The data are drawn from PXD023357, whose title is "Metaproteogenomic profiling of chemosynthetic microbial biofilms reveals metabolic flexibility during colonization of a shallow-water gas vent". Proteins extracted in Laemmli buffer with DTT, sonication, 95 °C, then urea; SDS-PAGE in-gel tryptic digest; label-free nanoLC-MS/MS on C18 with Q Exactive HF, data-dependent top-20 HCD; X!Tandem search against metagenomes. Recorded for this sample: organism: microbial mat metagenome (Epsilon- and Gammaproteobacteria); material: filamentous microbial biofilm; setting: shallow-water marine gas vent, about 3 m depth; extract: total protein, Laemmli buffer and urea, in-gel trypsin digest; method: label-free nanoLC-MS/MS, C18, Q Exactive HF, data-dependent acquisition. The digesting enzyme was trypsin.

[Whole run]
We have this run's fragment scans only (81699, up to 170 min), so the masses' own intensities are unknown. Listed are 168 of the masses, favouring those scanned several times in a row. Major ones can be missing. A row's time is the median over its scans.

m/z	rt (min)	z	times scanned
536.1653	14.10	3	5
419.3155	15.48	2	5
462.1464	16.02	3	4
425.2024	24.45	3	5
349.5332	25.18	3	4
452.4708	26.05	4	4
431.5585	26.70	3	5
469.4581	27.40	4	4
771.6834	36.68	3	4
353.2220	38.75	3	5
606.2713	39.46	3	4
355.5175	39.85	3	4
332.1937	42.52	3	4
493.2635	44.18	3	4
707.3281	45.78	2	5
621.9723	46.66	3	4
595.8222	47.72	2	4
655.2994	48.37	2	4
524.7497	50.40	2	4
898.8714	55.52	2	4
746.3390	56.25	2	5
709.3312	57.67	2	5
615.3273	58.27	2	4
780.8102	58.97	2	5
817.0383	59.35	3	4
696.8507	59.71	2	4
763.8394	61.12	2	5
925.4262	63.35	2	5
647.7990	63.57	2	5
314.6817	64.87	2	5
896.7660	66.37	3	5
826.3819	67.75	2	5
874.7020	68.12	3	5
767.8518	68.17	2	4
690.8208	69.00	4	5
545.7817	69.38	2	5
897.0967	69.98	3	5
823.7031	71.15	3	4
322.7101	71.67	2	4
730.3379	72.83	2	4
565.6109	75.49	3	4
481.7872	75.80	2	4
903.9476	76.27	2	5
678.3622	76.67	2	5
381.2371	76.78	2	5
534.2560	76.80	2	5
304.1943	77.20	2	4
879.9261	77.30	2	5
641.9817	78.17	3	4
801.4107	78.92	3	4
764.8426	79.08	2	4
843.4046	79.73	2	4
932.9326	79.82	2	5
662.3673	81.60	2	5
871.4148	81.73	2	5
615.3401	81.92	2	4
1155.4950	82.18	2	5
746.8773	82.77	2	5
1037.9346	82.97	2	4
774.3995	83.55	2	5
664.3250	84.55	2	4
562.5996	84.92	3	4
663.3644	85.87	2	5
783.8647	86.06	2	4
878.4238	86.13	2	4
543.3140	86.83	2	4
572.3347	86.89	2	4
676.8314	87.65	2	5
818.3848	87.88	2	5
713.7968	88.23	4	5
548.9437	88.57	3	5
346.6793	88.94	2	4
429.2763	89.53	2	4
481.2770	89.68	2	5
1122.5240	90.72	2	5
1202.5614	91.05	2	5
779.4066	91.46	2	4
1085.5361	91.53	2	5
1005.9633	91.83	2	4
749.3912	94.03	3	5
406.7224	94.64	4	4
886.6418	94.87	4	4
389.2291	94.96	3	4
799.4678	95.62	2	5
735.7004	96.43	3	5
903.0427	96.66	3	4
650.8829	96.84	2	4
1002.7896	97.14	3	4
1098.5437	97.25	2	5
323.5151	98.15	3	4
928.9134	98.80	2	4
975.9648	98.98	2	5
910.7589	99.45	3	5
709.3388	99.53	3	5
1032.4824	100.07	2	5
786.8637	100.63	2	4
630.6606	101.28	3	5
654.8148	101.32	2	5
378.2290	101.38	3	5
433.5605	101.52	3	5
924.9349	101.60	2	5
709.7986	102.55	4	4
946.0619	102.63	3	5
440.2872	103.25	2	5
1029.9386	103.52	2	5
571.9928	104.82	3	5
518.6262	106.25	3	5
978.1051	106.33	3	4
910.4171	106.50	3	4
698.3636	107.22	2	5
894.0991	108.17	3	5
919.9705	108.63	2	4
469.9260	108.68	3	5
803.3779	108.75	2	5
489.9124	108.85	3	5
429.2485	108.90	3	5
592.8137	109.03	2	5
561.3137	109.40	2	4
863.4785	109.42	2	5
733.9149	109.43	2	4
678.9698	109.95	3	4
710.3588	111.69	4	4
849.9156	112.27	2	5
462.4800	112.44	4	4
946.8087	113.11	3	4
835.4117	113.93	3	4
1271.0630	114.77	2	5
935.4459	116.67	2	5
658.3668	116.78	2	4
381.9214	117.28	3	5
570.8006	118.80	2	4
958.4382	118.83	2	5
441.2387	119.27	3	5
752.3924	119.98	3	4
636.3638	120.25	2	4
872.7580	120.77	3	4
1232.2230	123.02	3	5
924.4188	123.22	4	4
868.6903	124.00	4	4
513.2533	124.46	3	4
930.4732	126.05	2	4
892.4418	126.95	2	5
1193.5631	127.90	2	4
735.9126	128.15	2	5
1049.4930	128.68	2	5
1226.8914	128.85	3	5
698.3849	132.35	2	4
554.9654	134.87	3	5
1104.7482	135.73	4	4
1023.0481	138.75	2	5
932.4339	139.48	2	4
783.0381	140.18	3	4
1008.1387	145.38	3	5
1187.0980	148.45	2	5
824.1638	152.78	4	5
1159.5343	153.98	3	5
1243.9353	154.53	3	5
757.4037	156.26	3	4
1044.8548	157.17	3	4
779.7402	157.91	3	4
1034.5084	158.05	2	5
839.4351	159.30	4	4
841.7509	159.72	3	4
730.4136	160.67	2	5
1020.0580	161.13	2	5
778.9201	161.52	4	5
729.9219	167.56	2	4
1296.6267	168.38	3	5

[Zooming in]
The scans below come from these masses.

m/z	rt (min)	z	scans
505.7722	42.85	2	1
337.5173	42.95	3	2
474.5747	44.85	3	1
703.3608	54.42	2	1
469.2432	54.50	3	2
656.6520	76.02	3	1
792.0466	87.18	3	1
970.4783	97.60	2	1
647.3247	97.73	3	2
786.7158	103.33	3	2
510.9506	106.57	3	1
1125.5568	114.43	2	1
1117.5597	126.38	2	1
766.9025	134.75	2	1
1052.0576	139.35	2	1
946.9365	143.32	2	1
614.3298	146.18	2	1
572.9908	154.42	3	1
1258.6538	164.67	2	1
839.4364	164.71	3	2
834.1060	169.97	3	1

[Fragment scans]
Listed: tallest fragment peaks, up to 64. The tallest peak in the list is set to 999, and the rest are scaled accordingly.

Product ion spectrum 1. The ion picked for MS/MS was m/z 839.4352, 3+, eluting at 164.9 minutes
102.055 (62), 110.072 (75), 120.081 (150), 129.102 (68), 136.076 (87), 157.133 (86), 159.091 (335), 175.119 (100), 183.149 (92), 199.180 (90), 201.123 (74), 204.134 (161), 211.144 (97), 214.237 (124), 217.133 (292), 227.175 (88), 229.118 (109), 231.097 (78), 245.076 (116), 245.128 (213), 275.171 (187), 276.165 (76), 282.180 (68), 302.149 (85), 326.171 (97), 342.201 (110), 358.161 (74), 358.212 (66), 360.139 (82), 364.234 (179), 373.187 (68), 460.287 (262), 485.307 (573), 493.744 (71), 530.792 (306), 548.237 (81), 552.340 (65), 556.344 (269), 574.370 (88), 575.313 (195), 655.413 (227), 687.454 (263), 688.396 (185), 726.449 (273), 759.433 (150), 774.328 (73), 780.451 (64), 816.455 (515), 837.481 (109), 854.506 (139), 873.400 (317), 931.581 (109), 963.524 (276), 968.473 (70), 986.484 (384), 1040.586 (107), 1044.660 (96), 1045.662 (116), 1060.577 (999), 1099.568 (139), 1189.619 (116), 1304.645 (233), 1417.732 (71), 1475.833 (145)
Potential peptides: {"ALAM[+31.9898]EPEVLLLDEPFGALDALTR": 0.85}
Ion assignments: 102.055 [imm. E], 120.081 [imm. F], 157.133 [a2], 175.119 [y1], 199.180 [int(LL-CO)], 201.123 [int(EV-CO)], 217.133 [int(PF-CO)], 227.175 [int(LL)], 229.118 [int(EV)], 245.076 [int(DE)], 245.128 [int(PF)], 276.165 [y2], 302.149 [int(PFG)], 326.171 [int(PEV)], 342.201 [int(EVL)], 358.161 [int(LDE)], 373.187 [int(PFGA)], 460.287 [y4], 530.792 [y10^2+], 548.237 [b5], 552.340 [int(PEVLL)], 575.313 [y5], 688.396 [y6], 759.433 [y7], 774.328 [b7], 816.455 [y8], 873.400 [b8], 963.524 [y9], 968.473 [b9-H2O], 986.484 [b9], 1060.577 [y10], 1099.568 [b10], 1189.619 [y11], 1304.645 [y12], 1417.732 [y13]

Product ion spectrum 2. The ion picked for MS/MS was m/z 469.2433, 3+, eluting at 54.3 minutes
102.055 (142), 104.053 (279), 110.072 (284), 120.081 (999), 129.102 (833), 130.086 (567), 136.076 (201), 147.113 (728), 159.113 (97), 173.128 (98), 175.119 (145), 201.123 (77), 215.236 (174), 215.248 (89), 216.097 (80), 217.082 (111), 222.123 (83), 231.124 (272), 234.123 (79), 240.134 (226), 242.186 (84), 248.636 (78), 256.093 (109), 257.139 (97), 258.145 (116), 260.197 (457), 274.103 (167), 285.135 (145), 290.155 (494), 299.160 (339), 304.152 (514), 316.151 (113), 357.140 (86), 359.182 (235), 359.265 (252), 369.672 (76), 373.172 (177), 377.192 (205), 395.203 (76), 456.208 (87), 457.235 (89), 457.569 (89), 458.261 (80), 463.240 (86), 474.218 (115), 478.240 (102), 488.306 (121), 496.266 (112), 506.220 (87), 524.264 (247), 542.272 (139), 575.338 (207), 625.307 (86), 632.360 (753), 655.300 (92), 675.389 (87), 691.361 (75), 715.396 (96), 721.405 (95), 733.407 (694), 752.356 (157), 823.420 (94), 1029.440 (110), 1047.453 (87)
Potential peptides: {"EKHFMTGSEVLK": 0.99}
Ion assignments: 102.055 [a1], 104.053 [imm. M], 110.072 [imm. H], 120.081 [imm. F], 129.102 [y1-H2O], 130.086 [y1-NH3], 147.113 [y1], 217.082 [int(SE)], 240.134 [b2-H2O], 242.186 [y2-H2O], 256.093 [int(GSE-H2O)], 257.139 [int(HF-CO)], 258.145 [b2], 260.197 [y2], 274.103 [int(GSE)], 285.135 [int(HF)], 316.151 [int(SEV)], 359.265 [y3], 373.172 [int(GSEV)], 377.192 [b3-H2O], 395.203 [b3], 463.240 [parent-H2O^3+], 488.306 [y4], 524.264 [b4-H2O], 542.272 [b4], 575.338 [y5], 632.360 [y6], 655.300 [b5-H2O], 715.396 [y7-H2O], 733.407 [y7], 1029.440 [b9-H2O], 1047.453 [b9]

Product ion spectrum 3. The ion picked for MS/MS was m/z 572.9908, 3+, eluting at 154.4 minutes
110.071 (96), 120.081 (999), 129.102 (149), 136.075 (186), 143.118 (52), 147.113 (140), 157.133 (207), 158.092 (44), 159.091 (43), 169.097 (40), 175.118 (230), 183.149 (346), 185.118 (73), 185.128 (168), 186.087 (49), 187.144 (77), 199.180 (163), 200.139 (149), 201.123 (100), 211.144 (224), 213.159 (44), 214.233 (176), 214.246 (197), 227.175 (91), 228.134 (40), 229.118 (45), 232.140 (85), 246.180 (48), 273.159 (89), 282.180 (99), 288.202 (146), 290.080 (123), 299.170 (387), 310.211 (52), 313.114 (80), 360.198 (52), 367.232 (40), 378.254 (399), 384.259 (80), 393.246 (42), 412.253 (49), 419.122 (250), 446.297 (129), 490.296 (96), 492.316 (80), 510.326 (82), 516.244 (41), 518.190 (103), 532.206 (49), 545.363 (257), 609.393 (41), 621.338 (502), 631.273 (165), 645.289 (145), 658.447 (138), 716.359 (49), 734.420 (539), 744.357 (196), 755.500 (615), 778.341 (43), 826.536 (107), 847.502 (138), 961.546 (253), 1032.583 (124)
Potential peptides: {"IIC[+57.0215]EEVFAPIVSLVK": 0.99}
Ion assignments: 120.081 [imm. F], 129.102 [y1-H2O], 147.113 [y1], 199.180 [a2], 227.175 [b2], 246.180 [y2], 282.180 [int(API)], 310.211 [int(PIV)], 378.254 [y7^2+], 419.122 [int(C[+57.0215]EE)], 446.297 [y4], 510.326 [int(PIVSL)], 516.244 [b4], 518.190 [int(C[+57.0215]EEV)], 532.206 [int(IC[+57.0215]EE)], 545.363 [y5], 609.393 [int(PIVSLV)], 645.289 [b5], 658.447 [y6], 716.359 [a6], 744.357 [b6], 755.500 [y7], 826.536 [y8]

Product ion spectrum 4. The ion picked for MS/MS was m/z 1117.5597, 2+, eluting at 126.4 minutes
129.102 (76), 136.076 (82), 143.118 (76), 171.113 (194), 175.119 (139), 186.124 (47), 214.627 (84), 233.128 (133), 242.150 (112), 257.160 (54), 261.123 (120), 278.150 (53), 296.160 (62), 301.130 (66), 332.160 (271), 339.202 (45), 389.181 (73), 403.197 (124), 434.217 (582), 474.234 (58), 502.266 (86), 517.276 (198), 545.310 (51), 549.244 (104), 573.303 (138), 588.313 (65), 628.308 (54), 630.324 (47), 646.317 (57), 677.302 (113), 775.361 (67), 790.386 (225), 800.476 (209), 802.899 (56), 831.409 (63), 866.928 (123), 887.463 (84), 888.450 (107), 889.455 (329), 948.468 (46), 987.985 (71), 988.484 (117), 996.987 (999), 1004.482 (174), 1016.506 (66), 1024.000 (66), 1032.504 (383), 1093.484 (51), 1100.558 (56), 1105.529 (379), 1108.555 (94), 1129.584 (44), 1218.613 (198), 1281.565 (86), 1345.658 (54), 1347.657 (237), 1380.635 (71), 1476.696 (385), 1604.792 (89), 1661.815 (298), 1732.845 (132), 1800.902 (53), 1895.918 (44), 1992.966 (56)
Potential peptides: {"AVAPYAGKEEMTDVLDVQAAR": 0.99}
Ion assignments: 136.076 [imm. Y], 143.118 [a2], 171.113 [b2], 175.119 [y1], 186.124 [int(GK)], 233.128 [int(PY-CO)], 242.150 [b3], 257.160 [int(AGK)], 261.123 [int(PY)], 332.160 [int(APY)], 339.202 [b4], 389.181 [int(PYAG)], 403.197 [int(APYA)], 502.266 [b5], 517.276 [int(PYAGK)], 545.310 [a6], 573.303 [b6], 630.324 [b7], 646.317 [int(PYAGKE)], 802.899 [y14^2+], 831.409 [y15^2+], 866.928 [y16^2+], 887.463 [b9], 948.468 [y17^2+], 987.985 [y18-H2O^2+], 988.484 [y18-H2O^2+ isotope], 996.987 [y18^2+], 1016.506 [b10], 1024.000 [y19-NH3^2+], 1032.504 [y19^2+], 1108.555 [parent-H2O^2+], 1218.613 [y11], 1347.657 [y12], 1476.696 [y13], 1604.792 [y14], 1661.815 [y15], 1732.845 [y16], 1895.918 [y17], 1992.966 [y18]

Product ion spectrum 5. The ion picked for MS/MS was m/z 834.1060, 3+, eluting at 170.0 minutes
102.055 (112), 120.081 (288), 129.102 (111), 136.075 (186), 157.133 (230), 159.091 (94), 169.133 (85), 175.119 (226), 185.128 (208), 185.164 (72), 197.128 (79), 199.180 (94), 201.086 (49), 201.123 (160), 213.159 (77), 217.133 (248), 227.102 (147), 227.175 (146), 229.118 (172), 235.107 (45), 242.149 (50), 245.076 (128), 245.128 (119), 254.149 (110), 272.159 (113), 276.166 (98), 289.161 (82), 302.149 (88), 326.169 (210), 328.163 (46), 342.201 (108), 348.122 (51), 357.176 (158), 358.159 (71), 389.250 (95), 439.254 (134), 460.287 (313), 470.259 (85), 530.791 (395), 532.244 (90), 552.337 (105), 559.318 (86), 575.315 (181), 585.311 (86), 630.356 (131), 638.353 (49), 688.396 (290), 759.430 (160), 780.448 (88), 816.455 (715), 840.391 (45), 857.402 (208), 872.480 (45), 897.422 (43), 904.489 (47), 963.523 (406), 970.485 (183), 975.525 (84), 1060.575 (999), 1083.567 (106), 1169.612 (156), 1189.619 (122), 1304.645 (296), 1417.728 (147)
Against scan 1, the neutral mass is about 15.99 Da lighter. Recurring here: scan 1's y7, y8, y9, y10, y10^2+, y11, y12 and y13. Shifted by that mass: scan 1's b5 to 532.244, b8 to 857.402, b9 to 970.485, b10 to 1083.567.
Potential peptides: {"ALAM[+15.9949]EPEVLLLDEPFGALDALTR": 0.99}
Ion assignments: 102.055 [imm. E], 120.081 [imm. F], 157.133 [a2], 175.119 [y1], 185.128 [b2], 185.164 [int(VL-CO)], 199.180 [int(LL-CO)], 201.123 [int(EV-CO)], 213.159 [int(VL)], 217.133 [int(PF-CO)], 227.102 [int(EP)], 227.175 [int(LL)], 229.118 [int(EV)], 242.149 [int(GAL)], 245.076 [int(DE)], 245.128 [int(PF)], 276.166 [y2], 302.149 [int(PFG)], 326.169 [int(PEV)], 342.201 [int(EVL)], 348.122 [int(AM[+15.9949]E)], 357.176 [int(GALD)], 358.159 [int(LDE)], 389.250 [y3], 439.254 [int(PEVL)], 460.287 [y4], 530.791 [y10^2+], 532.244 [b5], 552.337 [int(PEVLL)], 575.315 [y5], 688.396 [y6], 759.430 [y7], 816.455 [y8], 857.402 [b8], 963.523 [y9], 970.485 [b9], 1060.575 [y10], 1083.567 [b10], 1189.619 [y11], 1304.645 [y12], 1417.728 [y13]

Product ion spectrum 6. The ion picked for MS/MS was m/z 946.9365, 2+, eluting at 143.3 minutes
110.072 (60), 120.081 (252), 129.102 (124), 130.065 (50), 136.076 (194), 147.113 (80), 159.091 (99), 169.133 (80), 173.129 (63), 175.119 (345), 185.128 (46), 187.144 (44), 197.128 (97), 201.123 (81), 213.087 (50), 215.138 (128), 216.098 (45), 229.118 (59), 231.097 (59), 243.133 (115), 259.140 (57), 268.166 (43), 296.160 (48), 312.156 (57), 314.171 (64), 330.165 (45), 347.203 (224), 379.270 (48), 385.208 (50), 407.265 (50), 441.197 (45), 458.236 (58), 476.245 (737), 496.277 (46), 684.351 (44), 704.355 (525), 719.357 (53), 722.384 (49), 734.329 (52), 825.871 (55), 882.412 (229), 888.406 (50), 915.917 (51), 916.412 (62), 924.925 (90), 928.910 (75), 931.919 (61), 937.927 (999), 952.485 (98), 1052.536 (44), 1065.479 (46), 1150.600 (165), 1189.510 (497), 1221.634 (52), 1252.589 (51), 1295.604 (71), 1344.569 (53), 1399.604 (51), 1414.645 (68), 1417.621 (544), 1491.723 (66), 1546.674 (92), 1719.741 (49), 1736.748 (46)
Potential peptides: not identified

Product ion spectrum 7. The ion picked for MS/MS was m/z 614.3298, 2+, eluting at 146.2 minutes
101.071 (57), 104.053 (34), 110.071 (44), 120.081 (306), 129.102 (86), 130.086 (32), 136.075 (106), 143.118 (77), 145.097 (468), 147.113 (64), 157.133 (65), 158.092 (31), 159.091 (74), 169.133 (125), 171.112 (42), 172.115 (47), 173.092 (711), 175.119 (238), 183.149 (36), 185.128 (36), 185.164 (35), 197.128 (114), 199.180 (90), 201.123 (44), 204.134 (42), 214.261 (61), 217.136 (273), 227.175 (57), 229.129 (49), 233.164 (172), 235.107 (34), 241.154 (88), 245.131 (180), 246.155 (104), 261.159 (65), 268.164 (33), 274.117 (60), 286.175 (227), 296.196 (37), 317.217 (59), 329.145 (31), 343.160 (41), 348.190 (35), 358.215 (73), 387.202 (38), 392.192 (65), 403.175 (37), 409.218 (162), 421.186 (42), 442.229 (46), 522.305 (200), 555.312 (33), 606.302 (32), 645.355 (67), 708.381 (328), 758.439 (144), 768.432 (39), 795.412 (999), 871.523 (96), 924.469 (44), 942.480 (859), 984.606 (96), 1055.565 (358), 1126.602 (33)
Potential peptides: {"TALFSWLYAR": 0.99}
Ion assignments: 120.081 [imm. F], 136.075 [imm. Y], 145.097 [a2], 157.133 [int(AL-CO)], 158.092 [y1-NH3], 159.091 [imm. W], 173.092 [b2], 175.119 [y1], 185.128 [int(AL)], 229.129 [y2-NH3], 233.164 [int(LF-CO)], 235.107 [int(FS)], 246.155 [y2], 261.159 [int(LF)], 268.164 [b3-H2O], 274.117 [int(SW)], 286.175 [b3], 348.190 [int(LFS)], 387.202 [int(SWL)], 392.192 [y3-NH3], 403.175 [int(FSW-H2O)], 409.218 [y3], 421.186 [int(FSW)], 522.305 [y4], 708.381 [y5], 795.412 [y6], 924.469 [y7-H2O], 942.480 [y7], 1055.565 [y8], 1126.602 [y9]

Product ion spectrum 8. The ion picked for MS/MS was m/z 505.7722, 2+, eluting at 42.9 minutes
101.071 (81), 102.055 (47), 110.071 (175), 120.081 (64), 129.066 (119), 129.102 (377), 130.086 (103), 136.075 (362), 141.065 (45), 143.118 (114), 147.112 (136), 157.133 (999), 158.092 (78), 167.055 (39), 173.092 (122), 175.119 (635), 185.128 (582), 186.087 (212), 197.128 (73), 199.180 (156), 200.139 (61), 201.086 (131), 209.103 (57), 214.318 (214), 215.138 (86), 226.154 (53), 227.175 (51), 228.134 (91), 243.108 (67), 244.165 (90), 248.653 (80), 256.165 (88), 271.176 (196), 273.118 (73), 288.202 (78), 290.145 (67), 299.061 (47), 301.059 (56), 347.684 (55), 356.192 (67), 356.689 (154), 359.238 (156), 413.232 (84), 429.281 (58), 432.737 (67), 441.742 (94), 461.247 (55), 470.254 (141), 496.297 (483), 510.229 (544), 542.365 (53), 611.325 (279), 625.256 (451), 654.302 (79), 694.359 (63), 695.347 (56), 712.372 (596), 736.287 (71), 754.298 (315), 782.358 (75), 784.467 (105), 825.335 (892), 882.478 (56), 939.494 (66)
Potential peptides: {"AGGLTDHAIR": 0.99}
Ion assignments: 101.071 [a2], 110.071 [imm. H], 129.066 [b2], 158.092 [a3], 175.119 [y1], 186.087 [b3], 228.134 [int(GGL)], 271.176 [y2-NH3], 288.202 [y2], 347.684 [y6-H2O^2+], 356.689 [y6^2+], 359.238 [y3], 413.232 [y7^2+], 432.737 [y8-H2O^2+], 441.742 [y8^2+], 461.247 [y9-H2O^2+], 470.254 [y9^2+], 496.297 [y4], 611.325 [y5], 694.359 [y6-H2O], 695.347 [y6-NH3], 712.372 [y6], 882.478 [y8], 939.494 [y9]

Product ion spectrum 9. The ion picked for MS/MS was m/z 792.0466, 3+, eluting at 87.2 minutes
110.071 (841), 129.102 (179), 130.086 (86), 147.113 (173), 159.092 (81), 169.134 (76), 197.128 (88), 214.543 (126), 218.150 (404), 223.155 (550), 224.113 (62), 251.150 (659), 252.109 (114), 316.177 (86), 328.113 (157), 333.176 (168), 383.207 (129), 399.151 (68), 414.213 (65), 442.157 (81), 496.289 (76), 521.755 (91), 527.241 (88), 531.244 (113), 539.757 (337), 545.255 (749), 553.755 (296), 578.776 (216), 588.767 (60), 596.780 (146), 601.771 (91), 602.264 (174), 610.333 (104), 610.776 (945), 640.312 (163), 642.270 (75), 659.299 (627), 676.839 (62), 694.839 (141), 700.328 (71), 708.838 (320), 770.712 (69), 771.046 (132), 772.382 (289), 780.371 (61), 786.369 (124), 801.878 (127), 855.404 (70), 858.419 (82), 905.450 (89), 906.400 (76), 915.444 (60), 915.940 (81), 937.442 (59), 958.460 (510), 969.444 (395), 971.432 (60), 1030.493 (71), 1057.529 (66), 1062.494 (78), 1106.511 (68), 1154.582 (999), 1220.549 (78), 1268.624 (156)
Potential peptides: {"HLM[+15.9949]EISQNHNPVWINPDDAK": 0.99}
Ion assignments: 110.071 [imm. H], 129.102 [y1-H2O], 130.086 [y1-NH3], 147.113 [y1], 159.092 [imm. W], 169.134 [int(PV-CO)], 197.128 [int(PV)], 218.150 [y2], 223.155 [a2], 224.113 [int(NH-CO)], 251.150 [b2], 252.109 [int(NH)], 328.113 [int(PDD)], 333.176 [y3], 383.207 [int(PVW)], 399.151 [int(PDDA)], 414.213 [int(WIN)], 442.157 [int(NPDD)], 496.289 [int(PVWI)], 527.241 [y5-H2O], 545.255 [y5], 553.755 [b9^2+], 601.771 [b10-H2O^2+], 602.264 [b10-NH3^2+], 610.333 [int(PVWIN)], 610.776 [b10^2+], 640.312 [b5], 642.270 [y6-NH3], 659.299 [y6], 694.839 [y12-NH3^2+], 700.328 [b12-NH3^2+], 708.838 [b12^2+], 770.712 [parent-CH4SO^3+], 771.046 [parent-CH4SO^3+ isotope], 772.382 [y7], 786.369 [parent-NH3^3+], 801.878 [b13^2+], 855.404 [b7], 858.419 [b14^2+], 905.450 [b8-CH4SO], 915.444 [b15^2+], 915.940 [y16-NH3^2+], 958.460 [y8], 969.444 [b8], 1030.493 [y18-CH4SO^2+], 1057.529 [y9], 1062.494 [y18^2+], 1106.511 [b9], 1154.582 [y10], 1220.549 [b10], 1268.624 [y11]

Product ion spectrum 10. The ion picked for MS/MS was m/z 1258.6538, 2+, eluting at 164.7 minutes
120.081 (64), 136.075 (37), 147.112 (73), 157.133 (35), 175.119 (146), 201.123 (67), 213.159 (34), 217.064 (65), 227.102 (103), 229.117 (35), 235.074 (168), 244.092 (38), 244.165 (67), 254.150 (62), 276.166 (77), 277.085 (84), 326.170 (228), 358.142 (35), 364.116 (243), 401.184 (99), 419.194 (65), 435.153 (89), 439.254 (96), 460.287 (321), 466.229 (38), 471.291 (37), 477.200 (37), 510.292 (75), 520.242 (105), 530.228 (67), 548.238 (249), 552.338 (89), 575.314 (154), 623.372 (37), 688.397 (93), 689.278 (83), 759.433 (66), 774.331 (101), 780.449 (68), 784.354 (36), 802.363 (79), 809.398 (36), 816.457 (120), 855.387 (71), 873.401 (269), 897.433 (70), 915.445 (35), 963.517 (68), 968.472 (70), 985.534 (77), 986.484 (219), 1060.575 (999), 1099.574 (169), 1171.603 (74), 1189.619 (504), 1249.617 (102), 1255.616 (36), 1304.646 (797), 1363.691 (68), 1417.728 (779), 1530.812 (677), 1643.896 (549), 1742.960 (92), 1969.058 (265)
Same neutral mass as scan 1, in a different charge state and at about the same time. The peaks in common include scan 1's y6, y7, y8, y9, y10, y11, y12 and y13.
Potential peptides: {"ALAM[+31.9898]EPEVLLLDEPFGALDALTR": 0.90}
Ion assignments: 120.081 [imm. F], 157.133 [a2], 175.119 [y1], 201.123 [int(EV-CO)], 213.159 [int(VL)], 227.102 [int(EP)], 229.117 [int(EV)], 235.074 [int(AM[+31.9898])], 276.166 [y2], 326.170 [int(PEV)], 364.116 [int(AM[+31.9898]E)], 401.184 [b4-H2O], 419.194 [b4], 439.254 [int(PEVL)], 460.287 [y4], 477.200 [int(LAM[+31.9898]E)], 520.242 [a5], 530.228 [b5-H2O], 548.238 [b5], 552.338 [int(PEVLL)], 575.314 [y5], 688.397 [y6], 759.433 [y7], 774.331 [b7], 816.457 [y8], 855.387 [b8-H2O], 873.401 [b8], 963.517 [y9], 968.472 [b9-H2O], 986.484 [b9], 1060.575 [y10], 1099.574 [b10], 1171.603 [y11-H2O], 1189.619 [y11], 1304.646 [y12], 1417.728 [y13], 1530.812 [y14], 1643.896 [y15], 1742.960 [y16], 1969.058 [y18]

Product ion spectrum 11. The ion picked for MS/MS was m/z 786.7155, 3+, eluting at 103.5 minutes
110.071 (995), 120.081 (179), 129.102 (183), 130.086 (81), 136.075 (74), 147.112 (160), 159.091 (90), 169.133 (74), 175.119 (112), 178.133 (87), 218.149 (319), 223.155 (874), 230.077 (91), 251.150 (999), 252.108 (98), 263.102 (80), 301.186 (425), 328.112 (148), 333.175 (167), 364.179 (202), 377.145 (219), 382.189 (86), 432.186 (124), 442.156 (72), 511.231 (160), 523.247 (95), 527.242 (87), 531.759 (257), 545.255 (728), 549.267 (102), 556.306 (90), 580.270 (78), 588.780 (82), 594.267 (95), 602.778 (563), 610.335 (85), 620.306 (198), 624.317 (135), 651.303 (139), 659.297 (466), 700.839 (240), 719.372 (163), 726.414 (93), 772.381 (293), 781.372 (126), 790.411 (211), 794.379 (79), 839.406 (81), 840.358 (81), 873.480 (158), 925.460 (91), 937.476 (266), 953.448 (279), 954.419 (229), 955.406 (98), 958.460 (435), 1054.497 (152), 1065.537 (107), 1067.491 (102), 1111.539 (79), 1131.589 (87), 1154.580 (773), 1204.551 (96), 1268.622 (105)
Compared with scan 9, the neutral mass is about 15.99 Da lighter. The peaks in common include scan 9's y2, y3, y5, y6, y7, y8, y10 and y11. Moved by the same mass, divided by the ion's charge: scan 9's b5 to 624.317, b7 to 839.406, b8 to 953.448, b10 to 1204.551, b10^2+ to 602.778.
Potential peptides: {"HLMEISQNHNPVWINPDDAK": 0.99}
Ion assignments: 110.071 [imm. H], 129.102 [y1-H2O], 130.086 [y1-NH3], 147.112 [y1], 159.091 [imm. W], 218.149 [y2], 223.155 [a2], 251.150 [b2], 252.108 [int(NH)], 328.112 [int(PDD)], 333.175 [y3], 364.179 [b3-H2O], 382.189 [b3], 442.156 [int(NPDD)], 511.231 [b4], 527.242 [y5-H2O], 545.255 [y5], 594.267 [b10-NH3^2+], 602.778 [b10^2+], 610.335 [int(PVWIN)], 624.317 [b5], 651.303 [b11^2+], 659.297 [y6], 700.839 [b12^2+], 772.381 [y7], 839.406 [b7], 953.448 [b8], 958.460 [y8], 1054.497 [y18^2+], 1154.580 [y10], 1204.551 [b10], 1268.622 [y11]

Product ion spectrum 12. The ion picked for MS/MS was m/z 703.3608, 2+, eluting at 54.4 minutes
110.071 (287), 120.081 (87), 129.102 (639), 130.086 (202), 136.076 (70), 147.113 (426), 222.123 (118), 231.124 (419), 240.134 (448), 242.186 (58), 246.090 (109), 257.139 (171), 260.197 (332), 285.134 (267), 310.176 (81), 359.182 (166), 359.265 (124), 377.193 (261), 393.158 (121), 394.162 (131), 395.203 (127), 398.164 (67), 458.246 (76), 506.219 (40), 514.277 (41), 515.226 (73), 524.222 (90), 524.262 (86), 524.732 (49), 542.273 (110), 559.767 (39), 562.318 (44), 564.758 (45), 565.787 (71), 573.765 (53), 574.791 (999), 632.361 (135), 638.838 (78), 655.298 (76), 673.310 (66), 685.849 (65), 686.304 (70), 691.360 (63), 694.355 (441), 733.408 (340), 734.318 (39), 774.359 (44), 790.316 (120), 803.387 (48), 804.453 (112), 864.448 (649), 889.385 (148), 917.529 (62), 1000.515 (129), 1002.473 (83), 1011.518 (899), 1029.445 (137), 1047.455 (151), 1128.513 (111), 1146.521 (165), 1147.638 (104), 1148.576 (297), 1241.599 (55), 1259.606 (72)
Same neutral mass as scan 2, in a different charge state and at about the same time. The peaks in common include that scan's b3, b4, b9, y1, y2, y3, y6 and y7.
Potential peptides: {"EKHFMTGSEVLK": 0.99}
Ion assignments: 110.071 [imm. H], 120.081 [imm. F], 129.102 [y1-H2O], 130.086 [y1-NH3], 147.113 [y1], 240.134 [b2-H2O], 242.186 [y2-H2O], 257.139 [int(HF-CO)], 260.197 [y2], 285.134 [int(HF)], 359.265 [y3], 377.193 [b3-H2O], 395.203 [b3], 514.277 [a4], 515.226 [b9-H2O^2+], 524.262 [b4-H2O], 542.273 [b4], 564.758 [b10-H2O^2+], 565.787 [y10-H2O^2+], 573.765 [b10^2+], 574.791 [y10^2+], 632.361 [y6], 638.838 [y11^2+], 655.298 [b5-H2O], 673.310 [b5], 694.355 [parent-H2O^2+], 733.408 [y7], 774.359 [b6], 864.448 [y8], 1011.518 [y9], 1029.445 [b9-H2O], 1047.455 [b9], 1128.513 [b10-H2O], 1146.521 [b10], 1148.576 [y10], 1241.599 [b11-H2O], 1259.606 [b11]

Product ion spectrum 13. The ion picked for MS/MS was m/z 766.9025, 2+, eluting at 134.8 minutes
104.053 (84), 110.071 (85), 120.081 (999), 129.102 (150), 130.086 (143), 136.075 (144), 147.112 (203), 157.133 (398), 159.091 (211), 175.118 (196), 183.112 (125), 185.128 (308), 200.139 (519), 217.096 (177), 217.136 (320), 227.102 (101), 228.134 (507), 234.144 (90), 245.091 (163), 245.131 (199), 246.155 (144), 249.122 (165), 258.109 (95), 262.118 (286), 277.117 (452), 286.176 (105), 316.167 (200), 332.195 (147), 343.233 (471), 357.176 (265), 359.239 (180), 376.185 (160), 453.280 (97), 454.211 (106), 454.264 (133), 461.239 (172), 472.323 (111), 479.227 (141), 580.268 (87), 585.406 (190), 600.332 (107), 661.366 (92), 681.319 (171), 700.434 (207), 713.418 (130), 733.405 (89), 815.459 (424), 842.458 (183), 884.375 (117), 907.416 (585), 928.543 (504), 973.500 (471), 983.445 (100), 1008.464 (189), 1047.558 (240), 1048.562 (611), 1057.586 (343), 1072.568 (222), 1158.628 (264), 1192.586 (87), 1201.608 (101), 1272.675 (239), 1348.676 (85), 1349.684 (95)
Potential peptides: unassigned

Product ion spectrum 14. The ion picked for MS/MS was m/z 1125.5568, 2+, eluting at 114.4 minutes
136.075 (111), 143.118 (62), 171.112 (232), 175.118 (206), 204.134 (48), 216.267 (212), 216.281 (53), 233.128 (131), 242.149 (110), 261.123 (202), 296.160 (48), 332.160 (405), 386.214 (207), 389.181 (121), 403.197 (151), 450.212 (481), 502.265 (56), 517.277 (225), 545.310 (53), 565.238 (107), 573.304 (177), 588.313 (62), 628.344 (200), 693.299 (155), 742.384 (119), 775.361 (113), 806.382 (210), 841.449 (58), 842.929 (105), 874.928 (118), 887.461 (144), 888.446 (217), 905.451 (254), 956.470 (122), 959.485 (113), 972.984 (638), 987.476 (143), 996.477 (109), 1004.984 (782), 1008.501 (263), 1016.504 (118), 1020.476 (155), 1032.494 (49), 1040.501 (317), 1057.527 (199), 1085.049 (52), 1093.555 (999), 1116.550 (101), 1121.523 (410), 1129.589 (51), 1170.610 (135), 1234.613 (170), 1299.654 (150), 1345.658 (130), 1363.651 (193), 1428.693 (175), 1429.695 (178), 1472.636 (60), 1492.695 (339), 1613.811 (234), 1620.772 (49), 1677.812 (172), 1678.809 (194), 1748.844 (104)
Against scan 4, this peptide measures about 15.99 Da heavier. Shared peaks include scan 4's b2, b3, b5, b6, b9, b10 and y1. Moved by the same mass: scan 4's y11 to 1234.613, y12 to 1363.651, y13 to 1492.695, y15 to 1677.812, y16 to 1748.844.
Potential peptides: {"AVAPYAGKEEM[+15.9949]TDVLDVQAAR": 0.99}
Ion assignments: 136.075 [imm. Y], 143.118 [a2], 171.112 [b2], 175.118 [y1], 242.149 [b3], 332.160 [int(APY)], 389.181 [int(PYAG)], 403.197 [int(APYA)], 502.265 [b5], 517.277 [int(PYAGK)], 545.310 [a6], 573.304 [b6], 842.929 [y16-CH4SO^2+], 874.928 [y16^2+], 887.461 [b9], 972.984 [y18-CH4SO^2+], 996.477 [y18-NH3^2+], 1004.984 [y18^2+], 1008.501 [y19-CH4SO^2+], 1016.504 [b10], 1040.501 [y19^2+], 1093.555 [parent-CH4SO^2+], 1116.550 [parent-H2O^2+], 1170.610 [y11-CH4SO], 1234.613 [y11], 1299.654 [y12-CH4SO], 1363.651 [y12], 1428.693 [y13-CH4SO], 1429.695 [y13-CH4SO isotope], 1492.695 [y13], 1613.811 [y15-CH4SO], 1677.812 [y15], 1678.809 [y15 isotope], 1748.844 [y16]

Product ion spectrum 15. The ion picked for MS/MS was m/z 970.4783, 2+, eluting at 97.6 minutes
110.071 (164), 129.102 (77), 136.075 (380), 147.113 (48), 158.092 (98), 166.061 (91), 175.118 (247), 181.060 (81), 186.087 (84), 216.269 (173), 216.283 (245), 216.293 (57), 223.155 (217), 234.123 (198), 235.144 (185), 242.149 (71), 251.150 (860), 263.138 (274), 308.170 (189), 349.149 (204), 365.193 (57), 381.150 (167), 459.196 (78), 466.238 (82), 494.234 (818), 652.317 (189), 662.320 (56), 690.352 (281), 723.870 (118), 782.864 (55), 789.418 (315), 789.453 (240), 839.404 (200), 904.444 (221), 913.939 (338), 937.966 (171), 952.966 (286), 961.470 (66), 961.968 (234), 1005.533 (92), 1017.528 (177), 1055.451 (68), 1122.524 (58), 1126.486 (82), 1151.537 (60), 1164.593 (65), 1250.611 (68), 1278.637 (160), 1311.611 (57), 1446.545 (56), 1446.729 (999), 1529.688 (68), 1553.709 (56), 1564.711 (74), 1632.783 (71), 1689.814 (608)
Potential peptides: {"LHGGEPANFLDVGGGATAEK": 0.99}
Ion assignments: 110.071 [imm. H], 129.102 [y1-H2O], 147.113 [y1], 158.092 [int(AN-CO)], 186.087 [int(AN)], 223.155 [a2], 251.150 [b2], 308.170 [b3], 365.193 [b4], 381.150 [int(HGGE)], 466.238 [a5], 494.234 [b5], 662.320 [b7], 690.352 [y8], 723.870 [y15^2+], 789.418 [y9], 904.444 [y10], 913.939 [y19^2+], 961.470 [parent-H2O^2+], 961.968 [parent-NH3^2+], 1017.528 [y11], 1151.537 [b11], 1164.593 [y12], 1250.611 [b12], 1278.637 [y13], 1446.729 [y15], 1632.783 [y17], 1689.814 [y18]

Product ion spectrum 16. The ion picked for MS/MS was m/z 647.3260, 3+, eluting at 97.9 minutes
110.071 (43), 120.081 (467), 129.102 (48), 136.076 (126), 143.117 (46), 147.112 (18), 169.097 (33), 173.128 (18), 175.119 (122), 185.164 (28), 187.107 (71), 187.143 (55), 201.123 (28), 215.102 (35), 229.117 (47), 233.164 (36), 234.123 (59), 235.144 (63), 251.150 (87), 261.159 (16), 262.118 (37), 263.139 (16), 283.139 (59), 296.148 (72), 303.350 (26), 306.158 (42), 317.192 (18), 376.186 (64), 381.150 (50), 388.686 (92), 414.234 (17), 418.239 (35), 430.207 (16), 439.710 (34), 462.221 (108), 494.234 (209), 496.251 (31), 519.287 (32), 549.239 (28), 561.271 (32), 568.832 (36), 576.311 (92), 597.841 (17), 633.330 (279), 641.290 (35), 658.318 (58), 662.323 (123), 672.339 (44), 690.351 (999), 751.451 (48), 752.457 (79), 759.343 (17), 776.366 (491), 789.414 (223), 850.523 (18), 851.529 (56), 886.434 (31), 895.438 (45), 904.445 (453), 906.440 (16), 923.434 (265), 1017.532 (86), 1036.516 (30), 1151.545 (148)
Same neutral mass as scan 15, at another charge and at about the same time. Shared peaks include that scan's b2, b5, b7, b11, y1, y9 and y10.
Potential peptides: {"LHGGEPANFLDVGGGATAEK": 0.90}
Ion assignments: 110.071 [imm. H], 120.081 [imm. F], 129.102 [y1-H2O], 147.112 [y1], 169.097 [int(PA)], 187.107 [int(DV-CO)], 201.123 [int(LD-CO)], 215.102 [int(DV)], 229.117 [int(LD)], 233.164 [int(FL-CO)], 234.123 [int(NF-CO)], 251.150 [b2], 261.159 [int(FL)], 262.118 [int(NF)], 283.139 [int(PAN)], 296.148 [b6^2+], 376.186 [int(FLD)], 381.150 [int(HGGE)], 388.686 [b8^2+], 430.207 [int(PANF)], 462.221 [b9^2+], 494.234 [b5], 658.318 [int(PANFLD)], 662.323 [b7], 672.339 [y8-H2O], 759.343 [b8-NH3], 776.366 [b8], 789.414 [y9], 886.434 [y10-H2O], 895.438 [a9], 904.445 [y10], 923.434 [b9], 1036.516 [b10], 1151.545 [b11]

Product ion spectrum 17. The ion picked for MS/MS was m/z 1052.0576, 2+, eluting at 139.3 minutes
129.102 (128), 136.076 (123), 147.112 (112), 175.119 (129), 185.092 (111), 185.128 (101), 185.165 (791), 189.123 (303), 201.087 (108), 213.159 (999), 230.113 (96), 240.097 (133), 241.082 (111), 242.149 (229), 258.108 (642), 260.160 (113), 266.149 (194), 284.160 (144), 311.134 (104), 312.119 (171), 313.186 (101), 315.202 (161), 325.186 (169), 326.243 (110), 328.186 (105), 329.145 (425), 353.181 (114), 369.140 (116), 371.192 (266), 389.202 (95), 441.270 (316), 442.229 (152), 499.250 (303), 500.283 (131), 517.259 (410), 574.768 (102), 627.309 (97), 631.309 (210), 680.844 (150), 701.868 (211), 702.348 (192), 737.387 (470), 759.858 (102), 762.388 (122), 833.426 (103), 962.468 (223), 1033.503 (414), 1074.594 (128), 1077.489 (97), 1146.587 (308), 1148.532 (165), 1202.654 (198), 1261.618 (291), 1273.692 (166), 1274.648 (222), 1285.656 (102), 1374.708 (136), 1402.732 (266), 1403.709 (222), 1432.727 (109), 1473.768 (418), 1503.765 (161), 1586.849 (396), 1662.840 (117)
Potential peptides: {"LVLDPLNTHAQAEAIQEAGL": 0.99}
Ion assignments: 185.128 [int(AI)], 185.165 [a2], 189.123 [y2], 201.087 [int(AE)], 213.159 [b2], 230.113 [int(QE-CO)], 240.097 [int(QE-H2O)], 242.149 [y3-H2O], 258.108 [int(QE)], 260.160 [y3], 311.134 [int(QAE-H2O)], 313.186 [int(AIQ)], 325.186 [int(PLN)], 326.243 [b3], 328.186 [int(VLD)], 329.145 [int(QAE)], 371.192 [y4-H2O], 389.202 [y4], 441.270 [b4], 442.229 [int(EAIQ)], 499.250 [y5-H2O], 517.259 [y5], 701.868 [b13^2+], 737.387 [b14^2+], 1074.594 [b10], 1202.654 [b11], 1273.692 [b12], 1402.732 [b13], 1473.768 [b14], 1586.849 [b15], 1662.840 [y16]

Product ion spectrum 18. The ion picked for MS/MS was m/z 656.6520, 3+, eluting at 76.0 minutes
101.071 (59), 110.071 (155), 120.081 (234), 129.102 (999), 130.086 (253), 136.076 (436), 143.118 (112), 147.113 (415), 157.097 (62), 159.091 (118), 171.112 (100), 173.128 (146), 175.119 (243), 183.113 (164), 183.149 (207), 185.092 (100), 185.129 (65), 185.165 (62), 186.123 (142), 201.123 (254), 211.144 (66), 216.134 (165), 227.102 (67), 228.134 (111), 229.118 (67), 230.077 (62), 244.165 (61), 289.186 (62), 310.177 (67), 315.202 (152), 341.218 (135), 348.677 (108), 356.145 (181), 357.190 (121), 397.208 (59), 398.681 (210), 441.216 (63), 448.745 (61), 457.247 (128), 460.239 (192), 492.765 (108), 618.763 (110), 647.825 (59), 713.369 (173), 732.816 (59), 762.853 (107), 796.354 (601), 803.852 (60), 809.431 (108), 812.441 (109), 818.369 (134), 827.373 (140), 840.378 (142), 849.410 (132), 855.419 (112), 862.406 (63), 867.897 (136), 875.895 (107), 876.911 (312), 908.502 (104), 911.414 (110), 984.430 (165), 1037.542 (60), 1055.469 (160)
Potential peptides: {"KGHYLNVTAPTCEEMFK": 0.70}
Ion assignments: 110.071 [imm. H], 120.081 [imm. F], 129.102 [y1-H2O], 130.086 [y1-NH3], 136.076 [imm. Y], 147.113 [y1], 186.123 [b2], 348.677 [b6-NH3^2+], 357.190 [b6^2+], 457.247 [b8^2+], 492.765 [b9^2+], 713.369 [b6], 812.441 [b7], 911.414 [b16^2+]

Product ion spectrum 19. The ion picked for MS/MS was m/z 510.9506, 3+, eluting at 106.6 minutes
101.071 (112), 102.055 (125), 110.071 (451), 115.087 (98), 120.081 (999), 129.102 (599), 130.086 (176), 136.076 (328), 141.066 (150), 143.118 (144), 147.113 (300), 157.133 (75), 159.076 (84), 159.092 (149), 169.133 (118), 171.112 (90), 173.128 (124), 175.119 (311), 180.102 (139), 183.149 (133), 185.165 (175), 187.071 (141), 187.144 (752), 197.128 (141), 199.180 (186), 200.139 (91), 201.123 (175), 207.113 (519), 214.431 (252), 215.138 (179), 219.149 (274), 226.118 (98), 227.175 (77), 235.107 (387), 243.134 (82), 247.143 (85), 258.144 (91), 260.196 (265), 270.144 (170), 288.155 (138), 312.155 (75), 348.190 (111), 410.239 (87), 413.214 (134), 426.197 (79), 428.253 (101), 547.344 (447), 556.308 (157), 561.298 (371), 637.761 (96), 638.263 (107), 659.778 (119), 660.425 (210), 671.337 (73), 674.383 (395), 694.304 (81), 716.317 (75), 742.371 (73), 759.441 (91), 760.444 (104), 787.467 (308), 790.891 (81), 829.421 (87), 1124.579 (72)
Potential peptides: {"AN[+0.9840]KLQADEISSIIK": 0.95}
Ion assignments: 101.071 [imm. Q], 102.055 [imm. E], 129.102 [y1-H2O], 130.086 [y1-NH3], 147.113 [y1], 159.076 [a2], 187.071 [b2], 187.144 [y3^2+], 260.196 [y2], 270.144 [b5-NH3^2+], 288.155 [int(ISS)], 410.239 [b4-H2O], 428.253 [b4], 547.344 [y5], 556.308 [b5], 660.425 [y6], 742.371 [b7]

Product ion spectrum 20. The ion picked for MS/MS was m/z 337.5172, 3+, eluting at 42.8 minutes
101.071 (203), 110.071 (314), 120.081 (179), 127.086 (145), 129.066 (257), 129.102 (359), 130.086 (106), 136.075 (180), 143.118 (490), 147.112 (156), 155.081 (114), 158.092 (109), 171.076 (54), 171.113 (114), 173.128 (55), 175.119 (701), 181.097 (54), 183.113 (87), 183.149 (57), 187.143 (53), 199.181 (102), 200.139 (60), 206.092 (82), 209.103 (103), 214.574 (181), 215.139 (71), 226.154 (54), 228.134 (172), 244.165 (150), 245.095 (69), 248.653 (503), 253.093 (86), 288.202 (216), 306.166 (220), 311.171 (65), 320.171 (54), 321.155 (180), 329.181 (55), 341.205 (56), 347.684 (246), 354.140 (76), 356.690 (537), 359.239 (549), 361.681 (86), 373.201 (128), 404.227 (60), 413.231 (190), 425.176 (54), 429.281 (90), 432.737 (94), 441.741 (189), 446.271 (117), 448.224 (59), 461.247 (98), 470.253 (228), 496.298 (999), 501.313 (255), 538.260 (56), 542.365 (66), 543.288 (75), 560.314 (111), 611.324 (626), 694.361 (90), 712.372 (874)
The same neutral mass as scan 8, in a different charge state and at about the same time. Shared peaks include scan 8's y3, y4, y5, y6, y6^2+, y7^2+, y8^2+ and y9^2+.
Potential peptides: {"AGGLTDHAIR": 0.99}
Ion assignments: 101.071 [a2], 110.071 [imm. H], 129.066 [b2], 143.118 [int(GL-CO)], 158.092 [a3], 171.113 [int(GL)], 175.119 [y1], 187.143 [int(LT-CO)], 209.103 [int(HA)], 215.139 [int(LT)], 228.134 [int(GGL)], 248.653 [y4^2+], 253.093 [int(DH)], 288.202 [y2], 306.166 [y5^2+], 329.181 [int(GGLT)], 347.684 [y6-H2O^2+], 354.140 [int(TDH)], 356.690 [y6^2+], 359.239 [y3], 404.227 [y7-H2O^2+], 413.231 [y7^2+], 425.176 [int(TDHA)], 432.737 [y8-H2O^2+], 441.741 [y8^2+], 461.247 [y9-H2O^2+], 470.253 [y9^2+], 496.298 [y4], 611.324 [y5], 694.361 [y6-H2O], 712.372 [y6]

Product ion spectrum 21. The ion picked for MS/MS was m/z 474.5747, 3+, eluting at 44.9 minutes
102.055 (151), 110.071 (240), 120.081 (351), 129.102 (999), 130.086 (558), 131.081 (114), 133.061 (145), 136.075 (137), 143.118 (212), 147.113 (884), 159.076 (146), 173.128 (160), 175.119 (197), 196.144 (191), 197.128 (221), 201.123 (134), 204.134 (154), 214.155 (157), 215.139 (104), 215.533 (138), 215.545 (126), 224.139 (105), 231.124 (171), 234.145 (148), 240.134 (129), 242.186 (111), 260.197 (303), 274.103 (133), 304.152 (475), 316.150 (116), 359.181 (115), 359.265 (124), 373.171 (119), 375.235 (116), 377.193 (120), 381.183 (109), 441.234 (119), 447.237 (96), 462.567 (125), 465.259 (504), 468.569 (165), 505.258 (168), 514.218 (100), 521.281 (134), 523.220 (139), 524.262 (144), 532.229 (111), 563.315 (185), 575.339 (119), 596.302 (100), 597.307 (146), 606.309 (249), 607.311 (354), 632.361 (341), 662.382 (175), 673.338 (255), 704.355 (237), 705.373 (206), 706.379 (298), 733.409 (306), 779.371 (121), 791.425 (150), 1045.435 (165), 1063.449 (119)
Compared with scan 2, the neutral mass is about 15.99 Da heavier. Recurring here: that scan's y1, y2, y3, y5, y6 and y7. Shifted by that mass: that scan's b9 to 1063.449.
Potential peptides: {"EKHFM[+15.9949]TGSEVLK": 0.99}
Ion assignments: 102.055 [a1], 110.071 [imm. H], 120.081 [imm. F], 129.102 [y1-H2O], 130.086 [y1-NH3], 147.113 [y1], 240.134 [b2-H2O], 242.186 [y2-H2O], 260.197 [y2], 274.103 [int(GSE)], 316.150 [int(SEV)], 359.265 [y3], 373.171 [int(GSEV)], 377.193 [b3-H2O], 468.569 [parent-H2O^3+], 505.258 [y9-H2O^2+], 523.220 [b9-H2O^2+], 524.262 [b4-H2O], 532.229 [b9^2+], 575.339 [y5], 632.361 [y6], 733.409 [y7], 1045.435 [b9-H2O], 1063.449 [b9]

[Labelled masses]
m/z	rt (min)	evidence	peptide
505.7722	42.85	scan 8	AGGLTDHAIR
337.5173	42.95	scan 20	AGGLTDHAIR
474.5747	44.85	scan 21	EKHFM[+15.9949]TGSEVLK
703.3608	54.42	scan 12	EKHFMTGSEVLK
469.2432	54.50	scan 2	EKHFMTGSEVLK
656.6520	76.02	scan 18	KGHYLNVTAPTCEEMFK (uncertain)
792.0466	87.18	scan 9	HLM[+15.9949]EISQNHNPVWINPDDAK
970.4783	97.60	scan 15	LHGGEPANFLDVGGGATAEK
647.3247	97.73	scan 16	LHGGEPANFLDVGGGATAEK
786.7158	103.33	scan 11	HLMEISQNHNPVWINPDDAK
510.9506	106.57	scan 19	AN[+0.9840]KLQADEISSIIK
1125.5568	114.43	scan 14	AVAPYAGKEEM[+15.9949]TDVLDVQAAR
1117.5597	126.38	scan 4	AVAPYAGKEEMTDVLDVQAAR
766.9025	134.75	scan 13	no label
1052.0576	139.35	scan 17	LVLDPLNTHAQAEAIQEAGL
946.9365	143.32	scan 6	no label
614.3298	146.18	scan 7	TALFSWLYAR
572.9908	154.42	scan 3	IIC[+57.0215]EEVFAPIVSLVK
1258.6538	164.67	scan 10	ALAM[+31.9898]EPEVLLLDEPFGALDALTR
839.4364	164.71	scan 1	ALAM[+31.9898]EPEVLLLDEPFGALDALTR
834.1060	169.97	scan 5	ALAM[+15.9949]EPEVLLLDEPFGALDALTR